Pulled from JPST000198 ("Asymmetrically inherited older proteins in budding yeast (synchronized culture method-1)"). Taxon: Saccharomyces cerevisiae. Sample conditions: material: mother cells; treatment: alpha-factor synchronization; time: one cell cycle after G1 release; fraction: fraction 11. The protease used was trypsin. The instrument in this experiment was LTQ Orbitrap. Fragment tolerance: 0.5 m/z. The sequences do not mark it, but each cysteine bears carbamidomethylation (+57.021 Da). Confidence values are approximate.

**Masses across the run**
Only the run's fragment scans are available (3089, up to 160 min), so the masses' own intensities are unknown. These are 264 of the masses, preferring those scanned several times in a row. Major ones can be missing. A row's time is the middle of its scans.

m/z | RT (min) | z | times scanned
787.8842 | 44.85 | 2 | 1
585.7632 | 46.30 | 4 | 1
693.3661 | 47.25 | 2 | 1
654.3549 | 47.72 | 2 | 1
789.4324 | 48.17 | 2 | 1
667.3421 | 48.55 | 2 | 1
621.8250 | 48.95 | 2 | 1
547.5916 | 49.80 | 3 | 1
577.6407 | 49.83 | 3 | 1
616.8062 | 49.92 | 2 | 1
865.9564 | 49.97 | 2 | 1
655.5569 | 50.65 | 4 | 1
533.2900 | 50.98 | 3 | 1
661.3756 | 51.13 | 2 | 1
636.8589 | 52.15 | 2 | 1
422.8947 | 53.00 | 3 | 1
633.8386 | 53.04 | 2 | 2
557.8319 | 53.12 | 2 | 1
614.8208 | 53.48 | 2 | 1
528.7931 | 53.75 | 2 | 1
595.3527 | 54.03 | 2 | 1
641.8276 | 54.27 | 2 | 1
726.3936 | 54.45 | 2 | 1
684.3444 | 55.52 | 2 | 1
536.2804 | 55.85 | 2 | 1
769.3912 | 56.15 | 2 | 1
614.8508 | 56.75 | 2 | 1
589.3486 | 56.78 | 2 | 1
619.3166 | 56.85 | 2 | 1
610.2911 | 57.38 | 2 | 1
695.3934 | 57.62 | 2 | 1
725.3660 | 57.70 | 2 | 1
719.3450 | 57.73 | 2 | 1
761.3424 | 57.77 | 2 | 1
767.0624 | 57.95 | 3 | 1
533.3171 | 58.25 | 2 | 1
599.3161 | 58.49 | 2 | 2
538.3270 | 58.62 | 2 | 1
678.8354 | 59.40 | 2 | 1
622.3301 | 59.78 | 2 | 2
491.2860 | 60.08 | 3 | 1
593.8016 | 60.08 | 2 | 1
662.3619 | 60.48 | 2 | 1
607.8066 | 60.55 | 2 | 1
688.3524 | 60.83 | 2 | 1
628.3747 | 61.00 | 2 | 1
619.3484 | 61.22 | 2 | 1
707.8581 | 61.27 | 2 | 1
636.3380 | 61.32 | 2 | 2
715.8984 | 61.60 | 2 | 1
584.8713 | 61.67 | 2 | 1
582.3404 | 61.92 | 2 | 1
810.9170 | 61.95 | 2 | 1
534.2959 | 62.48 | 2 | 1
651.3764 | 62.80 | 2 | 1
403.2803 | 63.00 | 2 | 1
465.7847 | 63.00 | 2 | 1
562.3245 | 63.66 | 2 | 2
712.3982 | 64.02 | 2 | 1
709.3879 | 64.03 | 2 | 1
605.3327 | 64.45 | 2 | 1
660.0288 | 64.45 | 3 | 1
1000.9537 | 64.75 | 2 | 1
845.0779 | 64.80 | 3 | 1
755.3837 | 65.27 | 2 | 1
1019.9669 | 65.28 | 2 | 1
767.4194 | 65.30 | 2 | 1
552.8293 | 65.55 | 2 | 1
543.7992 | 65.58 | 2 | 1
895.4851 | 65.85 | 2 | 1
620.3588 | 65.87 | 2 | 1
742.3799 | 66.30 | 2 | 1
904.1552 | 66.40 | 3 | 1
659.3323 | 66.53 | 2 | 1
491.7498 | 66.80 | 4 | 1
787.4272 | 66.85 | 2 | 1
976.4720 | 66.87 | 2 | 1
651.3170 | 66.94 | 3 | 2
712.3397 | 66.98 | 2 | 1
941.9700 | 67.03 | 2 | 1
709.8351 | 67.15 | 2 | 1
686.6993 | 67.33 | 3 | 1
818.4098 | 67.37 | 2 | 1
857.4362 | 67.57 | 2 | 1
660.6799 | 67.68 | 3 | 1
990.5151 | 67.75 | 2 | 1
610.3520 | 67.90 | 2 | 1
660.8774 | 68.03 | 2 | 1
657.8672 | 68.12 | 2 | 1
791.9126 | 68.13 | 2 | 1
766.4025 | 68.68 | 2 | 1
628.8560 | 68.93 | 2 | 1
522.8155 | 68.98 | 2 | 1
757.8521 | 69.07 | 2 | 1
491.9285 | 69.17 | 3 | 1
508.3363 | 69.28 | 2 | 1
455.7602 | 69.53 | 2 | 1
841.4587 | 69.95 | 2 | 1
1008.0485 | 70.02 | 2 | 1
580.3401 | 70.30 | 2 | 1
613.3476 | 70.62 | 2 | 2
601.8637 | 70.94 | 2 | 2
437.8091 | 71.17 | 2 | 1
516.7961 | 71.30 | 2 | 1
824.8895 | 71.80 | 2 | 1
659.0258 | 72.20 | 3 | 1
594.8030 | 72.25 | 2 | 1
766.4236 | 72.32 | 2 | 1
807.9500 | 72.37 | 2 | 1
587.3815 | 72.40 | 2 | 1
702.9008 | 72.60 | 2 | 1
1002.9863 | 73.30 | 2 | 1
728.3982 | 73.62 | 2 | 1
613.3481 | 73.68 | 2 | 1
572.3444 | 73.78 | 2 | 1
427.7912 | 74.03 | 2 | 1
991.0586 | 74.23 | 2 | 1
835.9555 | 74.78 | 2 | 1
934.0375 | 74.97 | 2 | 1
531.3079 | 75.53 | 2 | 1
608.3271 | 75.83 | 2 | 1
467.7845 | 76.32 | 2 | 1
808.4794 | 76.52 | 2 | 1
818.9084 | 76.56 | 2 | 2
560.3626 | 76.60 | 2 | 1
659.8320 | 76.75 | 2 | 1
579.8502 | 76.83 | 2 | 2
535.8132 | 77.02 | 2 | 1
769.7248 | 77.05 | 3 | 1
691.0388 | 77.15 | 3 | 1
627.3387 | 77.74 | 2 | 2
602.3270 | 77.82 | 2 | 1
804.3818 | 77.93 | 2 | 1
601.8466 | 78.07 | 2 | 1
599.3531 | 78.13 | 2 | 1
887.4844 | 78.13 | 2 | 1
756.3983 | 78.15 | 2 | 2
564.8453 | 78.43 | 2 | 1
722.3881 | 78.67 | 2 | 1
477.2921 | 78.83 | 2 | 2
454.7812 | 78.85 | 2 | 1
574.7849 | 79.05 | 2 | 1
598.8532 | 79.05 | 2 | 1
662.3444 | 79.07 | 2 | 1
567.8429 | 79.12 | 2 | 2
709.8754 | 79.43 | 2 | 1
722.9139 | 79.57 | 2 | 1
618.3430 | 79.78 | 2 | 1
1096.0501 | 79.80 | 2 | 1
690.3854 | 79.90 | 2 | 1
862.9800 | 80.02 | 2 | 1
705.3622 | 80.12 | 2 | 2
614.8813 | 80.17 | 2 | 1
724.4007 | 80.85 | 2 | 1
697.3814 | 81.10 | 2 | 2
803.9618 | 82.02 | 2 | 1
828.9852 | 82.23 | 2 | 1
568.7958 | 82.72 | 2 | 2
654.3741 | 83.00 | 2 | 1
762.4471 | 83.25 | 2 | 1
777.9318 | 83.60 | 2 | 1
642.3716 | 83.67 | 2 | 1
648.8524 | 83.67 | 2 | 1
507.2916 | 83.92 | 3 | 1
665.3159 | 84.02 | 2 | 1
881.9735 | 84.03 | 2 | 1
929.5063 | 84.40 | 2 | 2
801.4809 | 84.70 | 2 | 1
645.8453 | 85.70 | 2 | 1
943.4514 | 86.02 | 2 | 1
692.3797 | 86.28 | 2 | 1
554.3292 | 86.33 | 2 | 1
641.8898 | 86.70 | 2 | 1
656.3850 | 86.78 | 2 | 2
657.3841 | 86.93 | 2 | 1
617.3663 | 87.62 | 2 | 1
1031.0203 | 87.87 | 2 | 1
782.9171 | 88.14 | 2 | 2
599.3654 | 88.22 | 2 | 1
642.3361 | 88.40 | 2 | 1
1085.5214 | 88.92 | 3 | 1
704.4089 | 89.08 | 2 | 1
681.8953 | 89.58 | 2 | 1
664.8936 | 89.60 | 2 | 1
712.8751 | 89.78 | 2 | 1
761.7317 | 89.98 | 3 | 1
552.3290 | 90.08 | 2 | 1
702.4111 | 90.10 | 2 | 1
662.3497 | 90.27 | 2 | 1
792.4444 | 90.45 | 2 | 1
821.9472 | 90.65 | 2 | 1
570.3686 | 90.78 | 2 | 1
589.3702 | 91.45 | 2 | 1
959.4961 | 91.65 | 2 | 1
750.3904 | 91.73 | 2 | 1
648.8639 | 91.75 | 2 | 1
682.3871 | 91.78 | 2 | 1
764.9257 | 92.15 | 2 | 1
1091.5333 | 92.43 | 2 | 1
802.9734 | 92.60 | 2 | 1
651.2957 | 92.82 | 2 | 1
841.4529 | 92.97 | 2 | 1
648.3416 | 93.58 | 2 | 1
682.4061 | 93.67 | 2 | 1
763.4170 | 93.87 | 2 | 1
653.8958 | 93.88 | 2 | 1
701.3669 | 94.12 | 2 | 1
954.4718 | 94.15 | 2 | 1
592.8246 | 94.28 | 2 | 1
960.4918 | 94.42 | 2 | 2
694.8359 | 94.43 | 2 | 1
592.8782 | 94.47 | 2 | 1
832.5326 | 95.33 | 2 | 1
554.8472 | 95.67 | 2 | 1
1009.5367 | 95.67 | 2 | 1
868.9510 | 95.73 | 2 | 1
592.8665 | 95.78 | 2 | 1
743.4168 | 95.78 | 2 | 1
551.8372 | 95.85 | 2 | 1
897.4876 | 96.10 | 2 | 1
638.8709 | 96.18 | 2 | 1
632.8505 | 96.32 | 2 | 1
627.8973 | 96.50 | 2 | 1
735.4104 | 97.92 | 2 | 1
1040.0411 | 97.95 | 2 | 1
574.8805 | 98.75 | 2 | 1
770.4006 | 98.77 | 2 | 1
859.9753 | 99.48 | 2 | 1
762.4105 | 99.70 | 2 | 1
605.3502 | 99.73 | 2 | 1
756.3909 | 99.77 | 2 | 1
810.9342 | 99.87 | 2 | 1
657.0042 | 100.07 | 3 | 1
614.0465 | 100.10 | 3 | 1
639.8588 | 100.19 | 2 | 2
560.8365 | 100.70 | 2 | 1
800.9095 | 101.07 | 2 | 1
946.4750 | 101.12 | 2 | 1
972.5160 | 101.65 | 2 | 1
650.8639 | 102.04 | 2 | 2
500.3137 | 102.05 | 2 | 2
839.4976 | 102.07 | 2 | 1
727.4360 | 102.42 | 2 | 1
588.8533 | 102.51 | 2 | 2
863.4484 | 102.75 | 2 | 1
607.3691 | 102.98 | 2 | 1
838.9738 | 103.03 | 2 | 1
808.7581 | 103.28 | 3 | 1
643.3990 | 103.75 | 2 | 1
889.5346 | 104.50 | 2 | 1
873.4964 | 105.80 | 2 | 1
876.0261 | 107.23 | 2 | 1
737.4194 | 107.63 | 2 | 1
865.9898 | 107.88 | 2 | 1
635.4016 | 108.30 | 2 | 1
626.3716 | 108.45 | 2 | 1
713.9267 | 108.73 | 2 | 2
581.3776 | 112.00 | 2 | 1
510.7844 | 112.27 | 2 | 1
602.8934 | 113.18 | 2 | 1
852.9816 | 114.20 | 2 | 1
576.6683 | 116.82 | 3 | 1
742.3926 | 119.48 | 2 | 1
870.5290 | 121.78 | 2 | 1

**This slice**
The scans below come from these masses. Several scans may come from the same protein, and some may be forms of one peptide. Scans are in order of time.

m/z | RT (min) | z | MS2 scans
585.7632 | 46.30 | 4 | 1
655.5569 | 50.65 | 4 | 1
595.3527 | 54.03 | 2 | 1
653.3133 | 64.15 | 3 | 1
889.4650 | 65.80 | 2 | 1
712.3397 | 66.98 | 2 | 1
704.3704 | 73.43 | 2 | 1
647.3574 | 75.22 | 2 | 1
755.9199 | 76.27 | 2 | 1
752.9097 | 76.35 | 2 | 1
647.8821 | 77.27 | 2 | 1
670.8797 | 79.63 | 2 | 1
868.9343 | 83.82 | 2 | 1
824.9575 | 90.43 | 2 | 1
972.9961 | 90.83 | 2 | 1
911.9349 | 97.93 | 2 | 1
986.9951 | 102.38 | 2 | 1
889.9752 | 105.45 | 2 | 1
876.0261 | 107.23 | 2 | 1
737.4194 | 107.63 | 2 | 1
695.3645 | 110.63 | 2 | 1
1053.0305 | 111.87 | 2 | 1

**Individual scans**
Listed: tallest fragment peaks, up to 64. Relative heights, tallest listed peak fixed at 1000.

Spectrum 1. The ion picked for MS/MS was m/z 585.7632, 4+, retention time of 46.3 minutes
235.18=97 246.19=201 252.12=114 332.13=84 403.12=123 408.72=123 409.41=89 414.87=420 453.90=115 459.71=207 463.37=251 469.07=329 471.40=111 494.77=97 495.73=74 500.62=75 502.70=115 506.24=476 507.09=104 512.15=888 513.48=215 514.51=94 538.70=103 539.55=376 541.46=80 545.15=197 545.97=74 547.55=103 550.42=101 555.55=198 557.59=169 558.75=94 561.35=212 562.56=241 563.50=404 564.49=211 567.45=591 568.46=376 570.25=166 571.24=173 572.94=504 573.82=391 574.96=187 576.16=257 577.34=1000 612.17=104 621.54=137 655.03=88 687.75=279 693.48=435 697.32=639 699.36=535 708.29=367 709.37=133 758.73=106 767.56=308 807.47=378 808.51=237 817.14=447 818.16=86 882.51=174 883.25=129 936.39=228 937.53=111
Leading candidate: NHGSSPHSSVHNYEVMSEDVK
Estimated confidence: almost certain
Fragment matches: 577.34 is y5, 512.15 is b14+++, 697.32 is y19+++, 699.36 is b19+++ or b7-H2O, 817.14 is b15++, 414.87 is b12+++, 807.47 is y7, 708.29 is y6, 469.07 is b13+++ or y8++, 767.56 is b14++, 808.51 is y7 13C, 936.39 is y8, 246.19 is y2, 882.51 is b16++, 621.54 is b12++, 709.37 is y6 13C, 252.12 is b2, 937.53 is y8 13C, 550.42 is y9++, 235.18 is b2-NH3

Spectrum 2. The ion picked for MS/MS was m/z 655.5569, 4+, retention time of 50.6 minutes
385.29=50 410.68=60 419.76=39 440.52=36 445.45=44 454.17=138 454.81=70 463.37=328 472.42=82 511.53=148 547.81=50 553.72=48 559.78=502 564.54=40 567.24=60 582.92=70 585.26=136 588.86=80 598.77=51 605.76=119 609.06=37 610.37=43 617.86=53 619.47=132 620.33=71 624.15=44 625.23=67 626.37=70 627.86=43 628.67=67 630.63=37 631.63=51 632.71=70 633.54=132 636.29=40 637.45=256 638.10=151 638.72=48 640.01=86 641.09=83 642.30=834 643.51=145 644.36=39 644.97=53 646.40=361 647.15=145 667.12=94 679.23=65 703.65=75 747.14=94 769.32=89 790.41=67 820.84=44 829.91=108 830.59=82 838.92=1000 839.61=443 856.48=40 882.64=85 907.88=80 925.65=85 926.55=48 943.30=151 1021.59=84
Leading candidate: HDASSSPSSSPSSSPSIPNNDAVHVR
Estimated confidence: highly likely
Fragment matches: 838.92 is y16++, 642.30 is b14-H2O++, 559.78 is y16+++, 943.30 is b10, 511.53 is y9++, 585.26 is b6, 747.14 is y14++, 769.32 is b8, 882.64 is y17++, 1021.59 is y9, 472.42 is b10++, 588.86 is y17+++, 790.41 is y15++, 567.24 is b6-H2O, 856.48 is b9

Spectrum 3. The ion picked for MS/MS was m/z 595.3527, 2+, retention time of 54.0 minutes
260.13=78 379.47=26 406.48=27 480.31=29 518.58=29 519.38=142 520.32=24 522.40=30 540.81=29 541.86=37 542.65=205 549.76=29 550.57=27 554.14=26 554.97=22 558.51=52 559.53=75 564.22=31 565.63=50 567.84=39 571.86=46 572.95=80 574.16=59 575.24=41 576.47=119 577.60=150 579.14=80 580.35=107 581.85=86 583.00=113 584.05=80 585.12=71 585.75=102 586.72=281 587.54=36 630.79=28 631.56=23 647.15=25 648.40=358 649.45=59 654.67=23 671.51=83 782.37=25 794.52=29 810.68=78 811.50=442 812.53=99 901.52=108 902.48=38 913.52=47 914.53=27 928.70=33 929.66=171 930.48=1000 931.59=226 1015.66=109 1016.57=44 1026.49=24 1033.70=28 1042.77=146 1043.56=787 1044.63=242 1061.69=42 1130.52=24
Leading candidate: R(+6)LNEEYLIK(+6)
Estimated confidence: highly likely
Fragment matches: 811.50 is b6, 648.40 is b5, 586.72 is prec-H2O++, 519.38 is b4, 812.53 is b6 13C, 671.51 is y5, 649.45 is b5 13C, 794.52 is b6-NH3, 379.47 is y3, 520.32 is b4 13C

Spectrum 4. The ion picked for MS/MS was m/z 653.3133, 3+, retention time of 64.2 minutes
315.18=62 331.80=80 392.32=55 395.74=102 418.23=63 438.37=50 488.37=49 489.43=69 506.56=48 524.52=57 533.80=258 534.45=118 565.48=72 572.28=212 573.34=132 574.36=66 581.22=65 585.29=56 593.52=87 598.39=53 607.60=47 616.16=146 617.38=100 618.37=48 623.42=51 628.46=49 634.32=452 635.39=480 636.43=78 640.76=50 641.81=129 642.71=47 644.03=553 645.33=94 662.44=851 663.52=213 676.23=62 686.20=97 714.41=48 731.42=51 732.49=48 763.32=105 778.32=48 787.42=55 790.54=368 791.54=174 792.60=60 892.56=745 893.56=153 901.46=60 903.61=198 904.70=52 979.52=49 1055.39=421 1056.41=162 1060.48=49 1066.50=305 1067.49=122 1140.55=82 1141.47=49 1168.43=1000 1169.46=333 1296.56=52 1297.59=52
Leading candidate: RVEMCSEYLKPFNER
Estimated confidence: almost certain
Fragment matches: 1168.43 is b9, 662.44 is y5, 892.56 is b14++ or b7, 1055.39 is b8, 790.54 is y6, 1169.46 is b9 13C, 1066.50 is y8, 533.80 is y8++, 663.52 is y5 13C, 903.61 is y7, 791.54 is y6 13C, 1056.41 is b8 13C, 641.81 is y10++, 1067.49 is y8 13C, 763.32 is b6, 395.74 is y6++, 645.33 is y5-NH3, 331.80 is y5++, 565.48 is y4, 418.23 is y3, 676.23 is b5, 901.46 is y14++, 787.42 is y12++, 598.39 is y9++, 1296.56 is b10, 1297.59 is b10 13C, 904.70 is y7 13C

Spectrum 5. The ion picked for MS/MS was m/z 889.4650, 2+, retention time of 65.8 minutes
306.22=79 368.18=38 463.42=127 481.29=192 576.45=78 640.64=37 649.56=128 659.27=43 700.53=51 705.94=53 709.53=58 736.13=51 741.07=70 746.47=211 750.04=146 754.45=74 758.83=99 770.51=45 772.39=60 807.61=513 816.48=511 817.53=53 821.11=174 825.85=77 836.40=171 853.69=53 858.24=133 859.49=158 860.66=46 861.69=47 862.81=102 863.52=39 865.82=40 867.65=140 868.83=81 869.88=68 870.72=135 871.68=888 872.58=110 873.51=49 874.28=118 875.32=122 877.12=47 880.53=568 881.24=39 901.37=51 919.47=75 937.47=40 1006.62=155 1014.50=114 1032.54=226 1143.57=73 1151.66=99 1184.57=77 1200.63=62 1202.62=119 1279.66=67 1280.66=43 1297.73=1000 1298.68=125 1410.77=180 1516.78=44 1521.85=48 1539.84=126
Leading candidate: HTELPGHFIGLNTVDK
Estimated confidence: almost certain
Fragment matches: 1297.73 is y12, 880.53 is prec-H2O++, 807.61 is b15-H2O++, 816.48 is b15++, 1032.54 is b9, 746.47 is y7, 481.29 is b4, 1410.77 is y13, 821.11 is y15++, 859.49 is y8, 1006.62 is y9, 649.56 is y12++, 1539.84 is y14, 1202.62 is b11, 1014.50 is b9-H2O, 758.83 is b14++, 576.45 is y5, 1184.57 is b11-H2O, 919.47 is b8, 754.45 is b7-H2O, 1143.57 is y10, 1279.66 is y12-H2O, 1200.63 is y11, 772.39 is b7, 705.94 is y13++, 901.37 is b8-H2O, 1521.85 is y14-H2O, 860.66 is y8 13C, 770.51 is y14++, 1516.78 is b14, 368.18 is b3

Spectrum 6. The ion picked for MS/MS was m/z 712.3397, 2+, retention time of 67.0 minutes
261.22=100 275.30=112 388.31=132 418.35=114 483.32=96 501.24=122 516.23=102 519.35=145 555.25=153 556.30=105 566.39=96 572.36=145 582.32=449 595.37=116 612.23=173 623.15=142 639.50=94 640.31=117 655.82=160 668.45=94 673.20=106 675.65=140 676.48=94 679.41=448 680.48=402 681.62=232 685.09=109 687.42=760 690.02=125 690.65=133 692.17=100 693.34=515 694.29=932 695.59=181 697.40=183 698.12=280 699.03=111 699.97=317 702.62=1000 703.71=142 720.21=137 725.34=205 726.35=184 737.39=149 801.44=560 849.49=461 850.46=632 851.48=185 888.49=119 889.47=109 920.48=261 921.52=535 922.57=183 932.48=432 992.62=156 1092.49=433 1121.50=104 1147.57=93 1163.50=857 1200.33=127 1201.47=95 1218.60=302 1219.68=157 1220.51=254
Leading candidate: IFACMNPATDVGK
Estimated confidence: almost certain
Fragment matches: 1163.50 is y11, 687.42 is y7, 801.44 is y8, 582.32 is y11++, 1092.49 is y10, 932.48 is y9, 1220.51 is b11, 655.82 is y12++, 737.39 is b6, 519.35 is y5, 572.36 is y6-H2O, 623.15 is b5, 720.21 is b6-NH3, 501.24 is y5-H2O, 888.49 is b8-NH3, 595.37 is a5, 418.35 is y4, 1121.50 is b10, 261.22 is b2

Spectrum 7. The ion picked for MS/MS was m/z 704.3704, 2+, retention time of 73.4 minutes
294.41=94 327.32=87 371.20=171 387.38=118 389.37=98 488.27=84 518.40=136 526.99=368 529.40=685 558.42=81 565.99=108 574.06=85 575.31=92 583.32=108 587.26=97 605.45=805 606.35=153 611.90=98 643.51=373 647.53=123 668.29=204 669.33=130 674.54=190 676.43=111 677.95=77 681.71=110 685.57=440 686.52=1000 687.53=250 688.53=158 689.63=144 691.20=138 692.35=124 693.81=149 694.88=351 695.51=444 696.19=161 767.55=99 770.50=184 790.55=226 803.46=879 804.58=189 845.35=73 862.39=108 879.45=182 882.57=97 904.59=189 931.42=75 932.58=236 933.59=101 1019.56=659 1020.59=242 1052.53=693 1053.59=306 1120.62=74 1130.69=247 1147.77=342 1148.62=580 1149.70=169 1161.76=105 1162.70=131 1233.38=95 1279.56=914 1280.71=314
Leading candidate: KMESEVVSMVLR
Estimated confidence: almost certain
Fragment matches: 1279.56 is y11, 803.46 is y7 or b7, 605.45 is y5, 1019.56 is y9, 1148.62 is y10, 695.51 is prec-H2O++, 1280.71 is y11 13C, 1020.59 is y9 13C, 932.58 is y8, 371.20 is b3-H2O, 1149.70 is y10 13C, 606.35 is y5 13C, 518.40 is y4, 387.38 is y3, 933.59 is y8 13C, 389.37 is b3, 587.26 is b5-H2O, 1120.62 is b10

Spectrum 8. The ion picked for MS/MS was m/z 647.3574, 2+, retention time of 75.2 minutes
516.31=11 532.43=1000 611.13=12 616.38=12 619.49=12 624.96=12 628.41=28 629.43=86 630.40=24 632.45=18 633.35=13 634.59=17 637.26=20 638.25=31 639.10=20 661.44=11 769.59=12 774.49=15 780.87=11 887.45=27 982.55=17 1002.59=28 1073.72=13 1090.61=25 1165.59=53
Leading candidate: KYDLLNTLEGK
Estimated confidence: highly likely
Fragment matches: 1165.59 is y10, 638.25 is prec-H2O++, 1002.59 is y9, 887.45 is y8, 1090.61 is b9

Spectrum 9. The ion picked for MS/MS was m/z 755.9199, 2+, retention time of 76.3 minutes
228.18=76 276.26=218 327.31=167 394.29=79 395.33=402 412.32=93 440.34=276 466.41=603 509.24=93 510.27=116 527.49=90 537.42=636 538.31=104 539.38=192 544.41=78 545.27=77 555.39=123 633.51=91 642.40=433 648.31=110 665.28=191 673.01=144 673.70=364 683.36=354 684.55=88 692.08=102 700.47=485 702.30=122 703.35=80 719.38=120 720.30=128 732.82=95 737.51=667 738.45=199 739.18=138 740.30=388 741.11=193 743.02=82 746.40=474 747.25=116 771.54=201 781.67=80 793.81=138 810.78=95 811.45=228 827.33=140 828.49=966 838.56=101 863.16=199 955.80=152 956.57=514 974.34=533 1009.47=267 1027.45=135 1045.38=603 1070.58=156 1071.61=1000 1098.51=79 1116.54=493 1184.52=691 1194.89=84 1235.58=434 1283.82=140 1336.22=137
Leading candidate: GAVVIDQGAYAALTR(+6)
Estimated confidence: almost certain
Fragment matches: 1071.61 is y10, 828.49 is y8, 1184.52 is y11, 537.42 is y5, 466.41 is y4, 956.57 is y9, 1116.54 is b12, 700.47 is y6, 642.40 is y12++, 395.33 is y3, 740.30 is b8, 683.36 is b7, 440.34 is b5, 811.45 is b9, 771.54 is y7, 741.11 is b8 13C, 327.31 is b4, 1283.82 is y12, 1027.45 is b11-H2O, 555.39 is b6, 538.31 is y5 13C, 692.08 is y13++, 412.32 is a5, 633.51 is y12-H2O++, 527.49 is y10-H2O++ or a6, 684.55 is b7 13C, 1098.51 is b12-H2O, 228.18 is b3

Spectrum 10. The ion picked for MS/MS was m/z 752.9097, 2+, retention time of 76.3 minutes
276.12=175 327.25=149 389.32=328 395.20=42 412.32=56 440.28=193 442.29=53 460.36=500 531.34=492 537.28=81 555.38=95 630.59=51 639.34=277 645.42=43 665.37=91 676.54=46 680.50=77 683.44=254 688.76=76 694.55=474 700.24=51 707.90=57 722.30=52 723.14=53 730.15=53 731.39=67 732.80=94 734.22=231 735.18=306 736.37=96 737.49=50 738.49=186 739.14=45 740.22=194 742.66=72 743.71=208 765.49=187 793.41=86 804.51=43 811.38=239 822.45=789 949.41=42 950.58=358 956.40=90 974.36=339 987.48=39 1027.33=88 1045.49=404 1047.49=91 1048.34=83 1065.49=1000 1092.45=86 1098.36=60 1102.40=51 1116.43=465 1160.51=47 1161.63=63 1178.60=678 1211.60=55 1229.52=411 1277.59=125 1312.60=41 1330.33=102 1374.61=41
Against scan 9, this peptide measures about 6.02 Da lighter. Recurring here: that scan's b4, b5, b6, b7, b8, b9 and b12. Shifted by that mass: scan 9's y3 to 389.32, y4 to 460.36, y5 to 531.34, y6 to 694.55, y7 to 765.49.
Leading candidate: GAVVIDQGAYAALTR
Estimated confidence: almost certain
Fragment matches: 1065.49 is y10, 822.45 is y8, 1178.60 is y11, 460.36 is y4, 531.34 is y5, 694.55 is y6, 1116.43 is b12, 1229.52 is b13, 1045.49 is b11, 950.58 is y9, 974.36 is b10, 389.32 is y3, 639.34 is y12++, 683.44 is b7, 811.38 is b9, 743.71 is prec-H2O++, 740.22 is b8, 440.28 is b5, 765.49 is y7, 276.12 is y2, 327.25 is b4, 1277.59 is y12, 555.38 is b6, 665.37 is b7-H2O, 1047.49 is y10-H2O, 956.40 is b10-H2O, 1027.33 is b11-H2O, 793.41 is b9-H2O, 537.28 is b6-H2O, 1161.63 is y11-NH3, 412.32 is a5, 1211.60 is b13-H2O, 442.29 is y4-H2O, 722.30 is b8-H2O, 1160.51 is y11-H2O, 804.51 is y8-H2O, 1312.60 is b14-H2O

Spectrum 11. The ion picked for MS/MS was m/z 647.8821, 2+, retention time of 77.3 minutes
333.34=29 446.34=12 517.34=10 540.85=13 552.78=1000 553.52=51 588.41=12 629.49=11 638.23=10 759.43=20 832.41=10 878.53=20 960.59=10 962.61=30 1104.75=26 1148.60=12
Leading candidate: not identified

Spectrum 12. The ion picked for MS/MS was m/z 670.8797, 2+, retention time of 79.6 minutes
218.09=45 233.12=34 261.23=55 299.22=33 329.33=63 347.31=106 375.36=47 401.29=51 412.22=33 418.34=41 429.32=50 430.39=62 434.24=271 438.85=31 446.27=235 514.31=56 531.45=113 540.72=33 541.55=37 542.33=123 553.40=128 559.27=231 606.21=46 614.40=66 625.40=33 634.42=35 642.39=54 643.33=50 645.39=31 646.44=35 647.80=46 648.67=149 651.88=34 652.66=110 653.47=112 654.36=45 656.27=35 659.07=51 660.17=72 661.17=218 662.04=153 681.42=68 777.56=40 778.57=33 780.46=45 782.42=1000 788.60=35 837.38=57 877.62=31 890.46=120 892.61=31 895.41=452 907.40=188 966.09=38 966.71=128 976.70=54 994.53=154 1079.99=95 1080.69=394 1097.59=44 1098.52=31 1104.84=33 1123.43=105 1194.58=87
Leading candidate: IFNAITQLSEAK(+6)
Estimated confidence: almost certain
Fragment matches: 782.42 is y7, 895.41 is y8, 1080.69 is y10, 446.27 is b4, 559.27 is b5, 553.40 is y5, 966.71 is y9, 542.33 is b5-NH3, 531.45 is a5, 347.31 is a3, 681.42 is y6, 614.40 is y11++, 261.23 is b2, 642.39 is b6-H2O, 429.32 is b4-NH3, 375.36 is b3, 418.34 is a4, 788.60 is b7, 233.12 is a2, 877.62 is y8-H2O

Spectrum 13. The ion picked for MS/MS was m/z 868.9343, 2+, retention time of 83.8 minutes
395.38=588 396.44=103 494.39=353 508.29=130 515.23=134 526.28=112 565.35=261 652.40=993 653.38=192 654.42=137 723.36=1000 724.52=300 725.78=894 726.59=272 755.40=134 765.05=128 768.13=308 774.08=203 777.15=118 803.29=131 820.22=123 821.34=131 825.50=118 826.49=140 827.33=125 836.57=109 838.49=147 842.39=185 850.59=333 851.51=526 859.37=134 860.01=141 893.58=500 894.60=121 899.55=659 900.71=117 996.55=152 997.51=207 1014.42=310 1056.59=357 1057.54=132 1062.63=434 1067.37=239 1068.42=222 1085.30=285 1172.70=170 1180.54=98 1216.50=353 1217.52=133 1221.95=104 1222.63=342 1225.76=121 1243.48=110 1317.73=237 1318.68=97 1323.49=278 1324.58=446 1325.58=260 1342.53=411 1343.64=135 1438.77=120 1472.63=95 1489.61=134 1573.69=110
Leading candidate: LANDTCYGLASAVFTK(+6)
Estimated confidence: highly likely
Fragment matches: 899.55 is y9, 1062.63 is y10, 1222.63 is y11, 1323.49 is y12, 842.39 is y8, 838.49 is b7, 860.01 is prec-H2O++, 515.23 is b5, 821.34 is b7-NH3, 820.22 is b7-H2O, 1438.77 is y13, 825.50 is y8-NH3, 777.15 is y14++, 900.71 is y9 13C

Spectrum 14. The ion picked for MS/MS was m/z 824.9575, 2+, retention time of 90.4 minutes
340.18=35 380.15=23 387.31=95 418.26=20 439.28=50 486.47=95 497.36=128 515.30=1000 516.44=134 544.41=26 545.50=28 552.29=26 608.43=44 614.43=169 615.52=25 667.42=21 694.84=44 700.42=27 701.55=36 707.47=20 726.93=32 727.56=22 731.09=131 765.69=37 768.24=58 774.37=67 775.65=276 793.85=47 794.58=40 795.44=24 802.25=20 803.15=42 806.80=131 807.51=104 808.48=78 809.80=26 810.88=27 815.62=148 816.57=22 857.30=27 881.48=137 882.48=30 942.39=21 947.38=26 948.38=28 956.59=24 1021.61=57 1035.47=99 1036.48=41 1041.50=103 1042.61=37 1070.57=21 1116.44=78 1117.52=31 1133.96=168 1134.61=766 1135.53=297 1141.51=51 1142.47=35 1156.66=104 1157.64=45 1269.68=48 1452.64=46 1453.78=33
Leading candidate: unidentified

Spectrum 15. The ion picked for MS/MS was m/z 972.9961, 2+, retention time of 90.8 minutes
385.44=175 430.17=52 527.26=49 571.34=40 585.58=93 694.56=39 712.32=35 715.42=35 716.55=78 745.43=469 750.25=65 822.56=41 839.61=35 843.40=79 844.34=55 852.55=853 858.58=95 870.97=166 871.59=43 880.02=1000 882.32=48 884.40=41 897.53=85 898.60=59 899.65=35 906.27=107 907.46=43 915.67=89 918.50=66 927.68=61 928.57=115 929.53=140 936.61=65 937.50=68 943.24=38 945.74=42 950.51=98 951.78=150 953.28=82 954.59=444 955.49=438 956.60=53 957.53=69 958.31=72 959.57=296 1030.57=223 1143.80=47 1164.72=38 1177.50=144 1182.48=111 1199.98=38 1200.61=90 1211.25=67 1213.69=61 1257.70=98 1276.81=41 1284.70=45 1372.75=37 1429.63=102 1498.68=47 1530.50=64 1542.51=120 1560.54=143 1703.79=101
Leading candidate: VSPMTGDNLATICSLPLR
Estimated confidence: almost certain
Fragment matches: 880.02 is y16++, 745.43 is y6, 959.57 is y8, 1030.57 is y9, 385.44 is y3, 870.97 is y16-H2O++, 1560.54 is b15, 1182.48 is b12-H2O, 1429.63 is y13 or b14-H2O, 1257.70 is y11, 858.58 is y7, 585.58 is y5, 1200.61 is b12, 915.67 is b9, 897.53 is b9-H2O, 898.60 is b9-H2O 13C, 1143.80 is y10, 1372.75 is y12, 715.42 is y13++

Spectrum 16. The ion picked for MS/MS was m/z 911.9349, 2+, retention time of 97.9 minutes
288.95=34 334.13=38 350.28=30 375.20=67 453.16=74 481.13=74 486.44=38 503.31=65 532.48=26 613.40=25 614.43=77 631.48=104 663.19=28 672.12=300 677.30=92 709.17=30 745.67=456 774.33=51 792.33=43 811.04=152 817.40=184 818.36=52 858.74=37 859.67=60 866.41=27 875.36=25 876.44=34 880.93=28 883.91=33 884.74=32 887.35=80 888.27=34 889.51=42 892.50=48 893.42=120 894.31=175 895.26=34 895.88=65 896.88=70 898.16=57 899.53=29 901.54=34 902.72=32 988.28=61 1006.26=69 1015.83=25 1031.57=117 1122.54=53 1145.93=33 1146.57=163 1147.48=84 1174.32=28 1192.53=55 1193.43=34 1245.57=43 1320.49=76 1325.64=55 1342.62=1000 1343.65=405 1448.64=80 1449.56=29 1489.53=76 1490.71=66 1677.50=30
Leading candidate: AMMFPVDITWQQGGNK
Estimated confidence: almost certain
Fragment matches: 1342.62 is y12, 745.67 is y13++, 1343.65 is y12 13C, 672.12 is y12++, 817.40 is y7, 1146.57 is y10, 811.04 is y14++, 1031.57 is y9, 631.48 is y6, 677.30 is b6, 1147.48 is y10 13C, 1448.64 is b12, 887.35 is b8-H2O, 1320.49 is b11, 453.16 is a4, 481.13 is b4, 375.20 is y4, 503.31 is y5, 1192.53 is b10, 1325.64 is y12-NH3, 818.36 is y7 13C, 774.33 is b7-H2O, 1245.57 is y11, 792.33 is b7, 334.13 is b3, 876.44 is y15++, 1193.43 is b10 13C, 888.27 is b8-H2O 13C, 1449.56 is b12 13C

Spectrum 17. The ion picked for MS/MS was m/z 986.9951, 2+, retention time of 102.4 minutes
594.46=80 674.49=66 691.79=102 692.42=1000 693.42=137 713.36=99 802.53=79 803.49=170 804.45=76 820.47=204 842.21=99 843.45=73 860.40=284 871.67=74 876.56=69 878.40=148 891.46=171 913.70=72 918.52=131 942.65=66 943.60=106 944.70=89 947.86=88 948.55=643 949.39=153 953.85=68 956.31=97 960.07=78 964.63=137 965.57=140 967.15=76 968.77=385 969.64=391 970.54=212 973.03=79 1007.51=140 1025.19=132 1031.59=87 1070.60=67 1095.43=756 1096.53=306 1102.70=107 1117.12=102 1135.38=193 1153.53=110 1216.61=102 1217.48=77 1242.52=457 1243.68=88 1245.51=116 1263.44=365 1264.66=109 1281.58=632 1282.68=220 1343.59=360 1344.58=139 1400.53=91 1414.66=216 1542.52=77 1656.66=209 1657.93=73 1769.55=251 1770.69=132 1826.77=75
Leading candidate: ISTEGAATFFGAQPMFLGK
Estimated confidence: almost certain
Fragment matches: 692.42 is y6, 1095.43 is y10, 948.55 is y9, 1281.58 is b13, 1242.52 is y11, 1263.44 is b13-H2O, 1343.59 is y12, 1096.53 is y10 13C, 860.40 is b9-H2O, 1282.68 is b13 13C, 1414.66 is y13, 1656.66 is b16, 820.47 is y7, 1135.38 is b12-H2O, 891.46 is y8, 803.49 is y7-NH3, 949.39 is y9 13C, 878.40 is b9, 1007.51 is b10-H2O, 1344.58 is y12 13C, 693.42 is y6 13C, 1153.53 is b12, 713.36 is b8-H2O, 1243.68 is y11 13C, 802.53 is y7-H2O, 1542.52 is y15, 804.45 is y7-NH3 13C, 1826.77 is b18, 674.49 is y6-H2O

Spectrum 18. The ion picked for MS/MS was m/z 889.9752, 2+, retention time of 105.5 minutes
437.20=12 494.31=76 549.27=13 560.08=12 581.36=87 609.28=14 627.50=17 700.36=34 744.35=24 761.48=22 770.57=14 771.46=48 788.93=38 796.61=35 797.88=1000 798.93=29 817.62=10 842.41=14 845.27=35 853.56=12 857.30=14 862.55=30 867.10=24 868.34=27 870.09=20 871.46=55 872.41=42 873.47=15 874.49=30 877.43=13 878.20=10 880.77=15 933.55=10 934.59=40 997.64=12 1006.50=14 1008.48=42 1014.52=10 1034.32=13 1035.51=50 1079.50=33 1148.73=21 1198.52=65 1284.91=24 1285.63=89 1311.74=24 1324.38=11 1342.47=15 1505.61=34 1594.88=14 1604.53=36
Leading candidate: SSAYSKFPILTPPNTR
Estimated confidence: about even
Alternative assignments: SSQLTFNKEAINWLK (less likely)
Fragment matches for the first candidate: 771.46 is b7, 1008.48 is y9, 868.34 is b8

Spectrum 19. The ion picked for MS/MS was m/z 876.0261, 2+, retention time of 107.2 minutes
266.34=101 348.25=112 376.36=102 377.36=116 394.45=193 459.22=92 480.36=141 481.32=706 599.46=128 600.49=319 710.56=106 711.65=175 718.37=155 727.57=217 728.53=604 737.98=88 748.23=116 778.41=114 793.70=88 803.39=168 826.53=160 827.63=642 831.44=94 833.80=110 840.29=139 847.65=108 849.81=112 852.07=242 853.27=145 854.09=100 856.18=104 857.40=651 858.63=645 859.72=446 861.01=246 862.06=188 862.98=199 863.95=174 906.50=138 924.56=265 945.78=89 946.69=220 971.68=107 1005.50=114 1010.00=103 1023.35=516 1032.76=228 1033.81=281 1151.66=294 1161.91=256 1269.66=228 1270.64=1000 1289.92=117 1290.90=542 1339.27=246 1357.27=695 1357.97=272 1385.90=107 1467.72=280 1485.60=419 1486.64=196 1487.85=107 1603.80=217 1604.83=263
Leading candidate: no reliable match

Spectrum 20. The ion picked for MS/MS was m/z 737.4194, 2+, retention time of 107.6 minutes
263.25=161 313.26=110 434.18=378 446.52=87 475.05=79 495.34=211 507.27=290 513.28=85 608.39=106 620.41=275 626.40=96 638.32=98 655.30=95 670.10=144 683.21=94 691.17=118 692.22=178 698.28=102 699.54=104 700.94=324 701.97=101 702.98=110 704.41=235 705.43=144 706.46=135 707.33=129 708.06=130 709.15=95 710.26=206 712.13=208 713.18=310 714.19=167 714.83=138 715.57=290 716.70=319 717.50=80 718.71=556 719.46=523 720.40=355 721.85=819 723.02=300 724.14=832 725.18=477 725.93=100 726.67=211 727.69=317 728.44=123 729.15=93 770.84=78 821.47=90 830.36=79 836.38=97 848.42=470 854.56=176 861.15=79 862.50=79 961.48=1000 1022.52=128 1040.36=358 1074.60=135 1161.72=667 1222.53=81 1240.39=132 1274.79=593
Leading candidate: AQISIIDIWSISK
Estimated confidence: almost certain
Fragment matches: 961.48 is y8, 1161.72 is y10, 1274.79 is y11, 848.42 is y7, 434.18 is y4, 1040.36 is b9, 620.41 is y5, 495.34 is b5-H2O, 854.56 is b8, 1074.60 is y9, 1022.52 is b9-H2O, 728.44 is prec-H2O++, 313.26 is b3, 608.39 is b6-H2O, 836.38 is b8-H2O, 626.40 is b6, 513.28 is b5, 1222.53 is b11-H2O, 830.36 is y7-H2O

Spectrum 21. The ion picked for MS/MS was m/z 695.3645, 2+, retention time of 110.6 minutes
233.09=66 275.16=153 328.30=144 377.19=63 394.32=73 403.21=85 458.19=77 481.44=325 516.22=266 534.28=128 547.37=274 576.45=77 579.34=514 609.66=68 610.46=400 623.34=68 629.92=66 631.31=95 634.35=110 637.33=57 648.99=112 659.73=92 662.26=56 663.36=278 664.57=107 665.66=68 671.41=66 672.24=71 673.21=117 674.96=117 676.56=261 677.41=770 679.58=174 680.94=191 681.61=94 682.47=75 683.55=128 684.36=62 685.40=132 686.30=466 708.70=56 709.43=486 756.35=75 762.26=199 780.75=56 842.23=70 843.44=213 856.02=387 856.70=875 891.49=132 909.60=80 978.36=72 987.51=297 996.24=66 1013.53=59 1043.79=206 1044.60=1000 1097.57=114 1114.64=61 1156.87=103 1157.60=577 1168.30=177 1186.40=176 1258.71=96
Leading candidate: none found

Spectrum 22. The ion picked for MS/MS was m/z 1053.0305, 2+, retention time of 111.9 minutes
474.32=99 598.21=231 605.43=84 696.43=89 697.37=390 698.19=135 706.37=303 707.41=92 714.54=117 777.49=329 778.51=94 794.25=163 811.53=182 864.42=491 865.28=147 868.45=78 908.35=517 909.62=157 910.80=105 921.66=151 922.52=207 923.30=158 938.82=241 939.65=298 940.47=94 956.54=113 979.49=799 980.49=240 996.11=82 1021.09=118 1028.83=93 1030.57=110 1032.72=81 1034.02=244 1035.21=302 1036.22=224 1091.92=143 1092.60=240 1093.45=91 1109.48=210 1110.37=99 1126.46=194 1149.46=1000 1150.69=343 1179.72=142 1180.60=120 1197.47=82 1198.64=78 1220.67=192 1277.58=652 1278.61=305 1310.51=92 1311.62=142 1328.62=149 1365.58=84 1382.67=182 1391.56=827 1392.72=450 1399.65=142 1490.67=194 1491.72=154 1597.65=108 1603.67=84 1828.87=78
Leading candidate: GNIGCLVNGAGLAMATMDVIK
Estimated confidence: almost certain
Fragment matches: 1149.46 is y11, 1391.56 is y14, 979.49 is y9, 1277.58 is y13, 908.35 is y8, 1392.72 is y14 13C, 697.37 is b7-NH3, 777.49 is y7, 1278.61 is y13 13C, 706.37 is y6, 980.49 is y9 13C, 1092.60 is y10, 598.21 is b6-NH3, 1109.48 is b12-NH3, 1490.67 is y15, 1126.46 is b12, 1220.67 is y12, 1382.67 is b15-NH3, 1491.72 is y15 13C, 1328.62 is b14, 1311.62 is b14-NH3, 1399.65 is b15, 698.19 is b7-NH3 13C, 956.54 is b10, 474.32 is y4, 1110.37 is b12-NH3 13C, 778.51 is y7 13C, 707.41 is y6 13C, 1310.51 is b14-H2O, 1093.45 is y10 13C, 696.43 is b7-H2O or y14++, 1603.67 is y16, 605.43 is y5, 1197.47 is b13, 868.45 is b9-NH3, 1198.64 is b13 13C, 1828.87 is b19-NH3

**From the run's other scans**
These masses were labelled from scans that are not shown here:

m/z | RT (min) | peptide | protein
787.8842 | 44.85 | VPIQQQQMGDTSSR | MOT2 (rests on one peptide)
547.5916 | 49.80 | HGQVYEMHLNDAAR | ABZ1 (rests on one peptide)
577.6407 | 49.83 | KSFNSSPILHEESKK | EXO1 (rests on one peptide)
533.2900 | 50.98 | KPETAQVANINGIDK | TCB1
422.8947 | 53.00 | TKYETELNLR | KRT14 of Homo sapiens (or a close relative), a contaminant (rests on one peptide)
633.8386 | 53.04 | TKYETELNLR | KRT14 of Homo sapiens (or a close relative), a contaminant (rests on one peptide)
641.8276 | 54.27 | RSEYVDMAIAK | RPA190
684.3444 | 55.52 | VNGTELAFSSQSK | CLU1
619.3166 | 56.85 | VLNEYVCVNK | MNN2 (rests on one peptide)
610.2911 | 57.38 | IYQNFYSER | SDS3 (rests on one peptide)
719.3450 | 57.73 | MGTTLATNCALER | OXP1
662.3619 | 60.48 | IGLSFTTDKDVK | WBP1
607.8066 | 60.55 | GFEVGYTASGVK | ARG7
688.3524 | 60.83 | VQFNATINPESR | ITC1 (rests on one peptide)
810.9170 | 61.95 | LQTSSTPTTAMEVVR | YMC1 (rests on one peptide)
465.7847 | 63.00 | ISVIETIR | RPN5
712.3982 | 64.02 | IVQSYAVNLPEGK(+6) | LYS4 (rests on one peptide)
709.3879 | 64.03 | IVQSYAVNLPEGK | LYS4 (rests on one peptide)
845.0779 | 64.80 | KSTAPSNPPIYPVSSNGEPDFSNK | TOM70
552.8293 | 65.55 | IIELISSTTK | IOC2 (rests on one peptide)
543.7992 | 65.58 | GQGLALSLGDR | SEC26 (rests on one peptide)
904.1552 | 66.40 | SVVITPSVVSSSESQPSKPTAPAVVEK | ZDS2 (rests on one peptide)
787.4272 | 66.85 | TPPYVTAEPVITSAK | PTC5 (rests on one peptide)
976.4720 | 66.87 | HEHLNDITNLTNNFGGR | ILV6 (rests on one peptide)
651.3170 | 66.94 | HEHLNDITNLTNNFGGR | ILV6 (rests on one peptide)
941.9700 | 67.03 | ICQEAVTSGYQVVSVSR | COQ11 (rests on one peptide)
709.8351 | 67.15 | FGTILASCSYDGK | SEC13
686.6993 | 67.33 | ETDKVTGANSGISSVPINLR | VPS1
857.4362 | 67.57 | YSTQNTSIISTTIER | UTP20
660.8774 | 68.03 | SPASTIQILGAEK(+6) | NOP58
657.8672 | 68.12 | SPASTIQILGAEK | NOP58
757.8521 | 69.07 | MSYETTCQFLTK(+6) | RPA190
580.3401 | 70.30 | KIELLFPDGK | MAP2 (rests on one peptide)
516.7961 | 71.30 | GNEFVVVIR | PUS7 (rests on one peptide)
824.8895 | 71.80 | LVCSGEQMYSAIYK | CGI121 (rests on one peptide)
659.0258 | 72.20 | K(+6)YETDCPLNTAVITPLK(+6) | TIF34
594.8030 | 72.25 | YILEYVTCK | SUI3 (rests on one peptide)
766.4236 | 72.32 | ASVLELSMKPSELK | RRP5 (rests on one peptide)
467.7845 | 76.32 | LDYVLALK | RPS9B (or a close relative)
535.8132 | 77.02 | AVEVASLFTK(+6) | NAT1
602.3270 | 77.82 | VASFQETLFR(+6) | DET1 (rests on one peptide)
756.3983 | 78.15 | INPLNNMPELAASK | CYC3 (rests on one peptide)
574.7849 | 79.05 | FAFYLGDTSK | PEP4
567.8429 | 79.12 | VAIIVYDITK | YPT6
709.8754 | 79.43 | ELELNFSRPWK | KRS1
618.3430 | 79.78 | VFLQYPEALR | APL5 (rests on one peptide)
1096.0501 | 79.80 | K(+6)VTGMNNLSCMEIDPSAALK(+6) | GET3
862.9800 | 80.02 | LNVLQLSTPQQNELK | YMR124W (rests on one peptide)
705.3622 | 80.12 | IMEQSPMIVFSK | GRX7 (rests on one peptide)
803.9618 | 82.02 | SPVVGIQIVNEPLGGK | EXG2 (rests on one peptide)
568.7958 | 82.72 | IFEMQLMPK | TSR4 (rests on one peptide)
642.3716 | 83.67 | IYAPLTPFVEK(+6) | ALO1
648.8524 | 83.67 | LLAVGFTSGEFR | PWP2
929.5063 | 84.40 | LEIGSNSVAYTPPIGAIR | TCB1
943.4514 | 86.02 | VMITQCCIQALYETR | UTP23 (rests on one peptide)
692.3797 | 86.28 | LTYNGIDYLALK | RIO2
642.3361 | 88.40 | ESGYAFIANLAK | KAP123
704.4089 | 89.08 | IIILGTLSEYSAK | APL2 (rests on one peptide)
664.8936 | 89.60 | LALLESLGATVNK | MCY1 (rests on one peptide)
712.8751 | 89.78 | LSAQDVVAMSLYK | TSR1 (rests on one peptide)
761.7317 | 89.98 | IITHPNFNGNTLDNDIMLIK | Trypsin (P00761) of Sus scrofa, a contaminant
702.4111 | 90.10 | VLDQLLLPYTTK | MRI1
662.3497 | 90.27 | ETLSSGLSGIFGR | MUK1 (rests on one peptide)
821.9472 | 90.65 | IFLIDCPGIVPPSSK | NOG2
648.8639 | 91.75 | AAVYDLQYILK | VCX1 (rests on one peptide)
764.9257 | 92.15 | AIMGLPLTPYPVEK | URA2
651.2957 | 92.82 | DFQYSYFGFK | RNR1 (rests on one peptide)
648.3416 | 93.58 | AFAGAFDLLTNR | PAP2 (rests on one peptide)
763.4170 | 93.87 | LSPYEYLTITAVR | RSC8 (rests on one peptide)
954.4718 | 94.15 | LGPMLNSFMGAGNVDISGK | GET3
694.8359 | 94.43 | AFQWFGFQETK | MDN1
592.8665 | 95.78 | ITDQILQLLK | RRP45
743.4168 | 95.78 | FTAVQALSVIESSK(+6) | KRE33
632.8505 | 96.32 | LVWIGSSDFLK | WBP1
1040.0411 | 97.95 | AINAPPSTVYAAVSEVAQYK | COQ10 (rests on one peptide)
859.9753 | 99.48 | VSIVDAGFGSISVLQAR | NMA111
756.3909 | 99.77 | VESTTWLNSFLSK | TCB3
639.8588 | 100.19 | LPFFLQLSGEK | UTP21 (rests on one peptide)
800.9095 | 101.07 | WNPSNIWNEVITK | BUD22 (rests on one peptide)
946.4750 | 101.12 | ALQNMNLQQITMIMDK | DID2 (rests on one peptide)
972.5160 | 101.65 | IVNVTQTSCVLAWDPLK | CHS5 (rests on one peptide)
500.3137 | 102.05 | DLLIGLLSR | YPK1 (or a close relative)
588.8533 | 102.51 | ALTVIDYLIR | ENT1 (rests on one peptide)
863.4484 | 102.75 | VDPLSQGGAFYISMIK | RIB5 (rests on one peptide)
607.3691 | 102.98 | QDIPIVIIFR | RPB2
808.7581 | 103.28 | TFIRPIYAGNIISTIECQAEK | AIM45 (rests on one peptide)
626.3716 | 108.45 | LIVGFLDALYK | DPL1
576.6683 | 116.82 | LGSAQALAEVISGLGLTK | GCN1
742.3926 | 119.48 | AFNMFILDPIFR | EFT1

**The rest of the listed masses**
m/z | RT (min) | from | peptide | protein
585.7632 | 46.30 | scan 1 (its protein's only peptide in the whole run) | NHGSSPHSSVHNYEVMSEDVK | IMO32 (rests on one peptide)
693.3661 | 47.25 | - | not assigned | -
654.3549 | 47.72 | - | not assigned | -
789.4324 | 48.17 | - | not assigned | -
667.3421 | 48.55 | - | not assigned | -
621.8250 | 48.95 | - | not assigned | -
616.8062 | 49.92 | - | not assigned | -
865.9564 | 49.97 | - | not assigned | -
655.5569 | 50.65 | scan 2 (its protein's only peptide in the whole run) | HDASSSPSSSPSSSPSIPNNDAVHVR | ZDS1 (rests on one peptide)
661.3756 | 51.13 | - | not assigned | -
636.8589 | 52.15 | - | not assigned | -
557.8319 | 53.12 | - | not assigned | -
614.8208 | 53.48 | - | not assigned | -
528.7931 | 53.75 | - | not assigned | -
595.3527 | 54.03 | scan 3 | R(+6)LNEEYLIK(+6) | ACC1
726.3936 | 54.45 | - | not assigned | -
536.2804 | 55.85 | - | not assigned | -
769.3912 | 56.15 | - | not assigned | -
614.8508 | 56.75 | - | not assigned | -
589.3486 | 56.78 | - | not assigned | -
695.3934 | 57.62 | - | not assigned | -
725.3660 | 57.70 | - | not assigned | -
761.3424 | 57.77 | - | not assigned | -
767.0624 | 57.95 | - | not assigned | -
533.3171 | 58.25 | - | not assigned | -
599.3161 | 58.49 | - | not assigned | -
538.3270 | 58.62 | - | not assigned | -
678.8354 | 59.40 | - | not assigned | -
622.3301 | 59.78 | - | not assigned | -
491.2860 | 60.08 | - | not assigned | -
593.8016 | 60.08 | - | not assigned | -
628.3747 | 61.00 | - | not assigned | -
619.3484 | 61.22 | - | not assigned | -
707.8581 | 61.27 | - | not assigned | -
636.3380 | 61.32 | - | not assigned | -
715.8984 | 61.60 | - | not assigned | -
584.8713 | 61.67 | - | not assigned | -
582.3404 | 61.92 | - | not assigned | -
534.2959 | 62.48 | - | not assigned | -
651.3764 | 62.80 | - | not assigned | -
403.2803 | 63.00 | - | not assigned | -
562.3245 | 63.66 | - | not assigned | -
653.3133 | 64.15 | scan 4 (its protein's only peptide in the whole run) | RVEMCSEYLKPFNER | ARH1 (rests on one peptide)
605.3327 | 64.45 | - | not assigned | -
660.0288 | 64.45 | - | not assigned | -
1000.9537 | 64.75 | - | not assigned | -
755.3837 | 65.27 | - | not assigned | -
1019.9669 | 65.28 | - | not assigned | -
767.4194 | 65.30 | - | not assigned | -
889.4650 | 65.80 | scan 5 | HTELPGHFIGLNTVDK | ACC1
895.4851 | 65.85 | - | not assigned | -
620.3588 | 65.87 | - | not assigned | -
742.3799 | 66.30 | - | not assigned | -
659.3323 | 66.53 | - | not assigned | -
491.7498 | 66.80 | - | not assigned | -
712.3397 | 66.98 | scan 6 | IFACMNPATDVGK | MDN1
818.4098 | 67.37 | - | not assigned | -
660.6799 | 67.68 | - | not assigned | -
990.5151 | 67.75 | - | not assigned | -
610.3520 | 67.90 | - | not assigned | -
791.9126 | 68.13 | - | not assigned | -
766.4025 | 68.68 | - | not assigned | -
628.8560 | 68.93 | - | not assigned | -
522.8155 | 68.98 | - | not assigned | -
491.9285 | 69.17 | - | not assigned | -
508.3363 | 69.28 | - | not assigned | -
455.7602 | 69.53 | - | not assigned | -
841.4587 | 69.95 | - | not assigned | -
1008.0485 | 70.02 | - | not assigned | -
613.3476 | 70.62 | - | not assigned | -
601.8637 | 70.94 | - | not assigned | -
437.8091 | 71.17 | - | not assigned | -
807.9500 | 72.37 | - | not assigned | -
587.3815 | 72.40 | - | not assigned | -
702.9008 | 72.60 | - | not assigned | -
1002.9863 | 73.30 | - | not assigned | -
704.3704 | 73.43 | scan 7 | KMESEVVSMVLR | DPL1
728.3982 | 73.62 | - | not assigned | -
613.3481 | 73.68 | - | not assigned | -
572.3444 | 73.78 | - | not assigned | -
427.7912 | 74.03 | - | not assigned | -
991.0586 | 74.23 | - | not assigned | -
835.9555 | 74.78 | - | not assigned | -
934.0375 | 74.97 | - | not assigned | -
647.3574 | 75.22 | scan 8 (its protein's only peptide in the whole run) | KYDLLNTLEGK | SPT8 (rests on one peptide)
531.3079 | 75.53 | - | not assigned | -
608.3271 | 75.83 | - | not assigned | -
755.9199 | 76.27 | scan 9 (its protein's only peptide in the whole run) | GAVVIDQGAYAALTR(+6) | PRO1 (rests on one peptide)
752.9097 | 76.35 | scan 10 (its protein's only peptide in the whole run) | GAVVIDQGAYAALTR | PRO1 (rests on one peptide)
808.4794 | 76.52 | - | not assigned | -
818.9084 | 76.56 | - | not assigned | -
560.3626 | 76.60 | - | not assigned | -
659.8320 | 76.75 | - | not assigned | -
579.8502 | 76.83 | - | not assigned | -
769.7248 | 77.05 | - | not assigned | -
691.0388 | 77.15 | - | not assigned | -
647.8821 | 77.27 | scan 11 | not assigned | -
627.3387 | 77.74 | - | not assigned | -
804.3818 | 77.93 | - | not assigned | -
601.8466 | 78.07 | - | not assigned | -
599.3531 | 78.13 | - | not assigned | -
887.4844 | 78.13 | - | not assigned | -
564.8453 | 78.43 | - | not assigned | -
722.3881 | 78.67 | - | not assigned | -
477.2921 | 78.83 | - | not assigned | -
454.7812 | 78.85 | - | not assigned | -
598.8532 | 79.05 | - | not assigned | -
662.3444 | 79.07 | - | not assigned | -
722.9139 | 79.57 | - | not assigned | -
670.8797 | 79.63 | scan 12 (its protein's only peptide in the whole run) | IFNAITQLSEAK(+6) | TY3B-G (or a close relative) (rests on one peptide)
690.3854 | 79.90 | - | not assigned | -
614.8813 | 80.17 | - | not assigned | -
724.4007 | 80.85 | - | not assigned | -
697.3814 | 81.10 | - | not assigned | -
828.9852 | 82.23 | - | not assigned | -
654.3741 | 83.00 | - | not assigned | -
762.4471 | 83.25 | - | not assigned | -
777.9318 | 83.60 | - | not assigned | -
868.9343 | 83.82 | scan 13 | LANDTCYGLASAVFTK(+6) | ALD2 (or a close relative)
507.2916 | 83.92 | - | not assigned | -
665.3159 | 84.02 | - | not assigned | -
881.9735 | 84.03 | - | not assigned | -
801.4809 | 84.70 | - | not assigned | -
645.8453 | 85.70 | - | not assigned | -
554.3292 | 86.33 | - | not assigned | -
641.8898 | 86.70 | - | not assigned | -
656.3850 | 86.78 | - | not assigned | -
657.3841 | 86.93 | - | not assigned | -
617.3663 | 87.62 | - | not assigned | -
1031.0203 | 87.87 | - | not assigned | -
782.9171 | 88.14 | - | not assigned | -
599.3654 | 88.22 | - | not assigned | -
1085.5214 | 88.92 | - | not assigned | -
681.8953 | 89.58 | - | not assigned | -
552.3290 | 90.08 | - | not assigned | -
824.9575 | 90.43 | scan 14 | not assigned | -
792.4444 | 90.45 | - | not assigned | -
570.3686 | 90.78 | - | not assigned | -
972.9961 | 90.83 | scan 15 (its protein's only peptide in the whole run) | VSPMTGDNLATICSLPLR | XKS1 (rests on one peptide)
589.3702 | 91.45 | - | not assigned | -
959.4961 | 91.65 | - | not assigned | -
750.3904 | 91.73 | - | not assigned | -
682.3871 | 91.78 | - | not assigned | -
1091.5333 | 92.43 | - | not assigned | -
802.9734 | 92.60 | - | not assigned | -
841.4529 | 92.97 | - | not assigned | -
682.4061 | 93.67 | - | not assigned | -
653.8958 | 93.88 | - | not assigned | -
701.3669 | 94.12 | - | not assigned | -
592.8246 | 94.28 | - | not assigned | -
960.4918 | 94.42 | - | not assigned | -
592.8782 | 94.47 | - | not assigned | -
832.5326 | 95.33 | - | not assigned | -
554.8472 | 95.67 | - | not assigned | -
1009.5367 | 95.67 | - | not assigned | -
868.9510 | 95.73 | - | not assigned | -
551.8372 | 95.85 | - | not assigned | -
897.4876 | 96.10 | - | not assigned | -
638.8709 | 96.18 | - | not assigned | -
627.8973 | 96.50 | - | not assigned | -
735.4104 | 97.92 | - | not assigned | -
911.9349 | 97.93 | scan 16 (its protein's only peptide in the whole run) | AMMFPVDITWQQGGNK | GAL83 (rests on one peptide)
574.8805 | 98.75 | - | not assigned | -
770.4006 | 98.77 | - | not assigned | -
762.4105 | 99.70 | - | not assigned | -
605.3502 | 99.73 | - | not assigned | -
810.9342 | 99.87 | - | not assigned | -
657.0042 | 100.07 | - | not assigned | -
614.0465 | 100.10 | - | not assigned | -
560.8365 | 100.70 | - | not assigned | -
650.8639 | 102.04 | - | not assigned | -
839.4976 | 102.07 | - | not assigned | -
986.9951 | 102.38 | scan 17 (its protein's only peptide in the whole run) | ISTEGAATFFGAQPMFLGK | ARG3 (rests on one peptide)
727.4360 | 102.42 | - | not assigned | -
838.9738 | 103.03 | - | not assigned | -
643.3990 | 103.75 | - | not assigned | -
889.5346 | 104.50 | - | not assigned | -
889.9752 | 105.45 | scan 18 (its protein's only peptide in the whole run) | SSAYSKFPILTPPNTR (uncertain) | YPK3, if the peptide is right (rests on one peptide)
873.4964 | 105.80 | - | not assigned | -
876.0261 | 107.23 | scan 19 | not assigned | -
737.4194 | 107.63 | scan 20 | AQISIIDIWSISK | NDC1
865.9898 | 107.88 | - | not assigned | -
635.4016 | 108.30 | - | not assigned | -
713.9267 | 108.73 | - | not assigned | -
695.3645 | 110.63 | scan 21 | not assigned | -
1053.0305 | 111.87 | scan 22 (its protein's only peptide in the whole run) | GNIGCLVNGAGLAMATMDVIK | LSC2 (rests on one peptide)
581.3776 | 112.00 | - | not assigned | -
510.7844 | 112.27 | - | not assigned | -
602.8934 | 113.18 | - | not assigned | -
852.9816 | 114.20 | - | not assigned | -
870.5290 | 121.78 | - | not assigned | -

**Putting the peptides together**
- Scans 3 and 5: 2 peptides of Acetyl-CoA carboxylase (ACC1, Q00955). These scans cover residues 25-40 and 2129-2137 of its 2233 residues.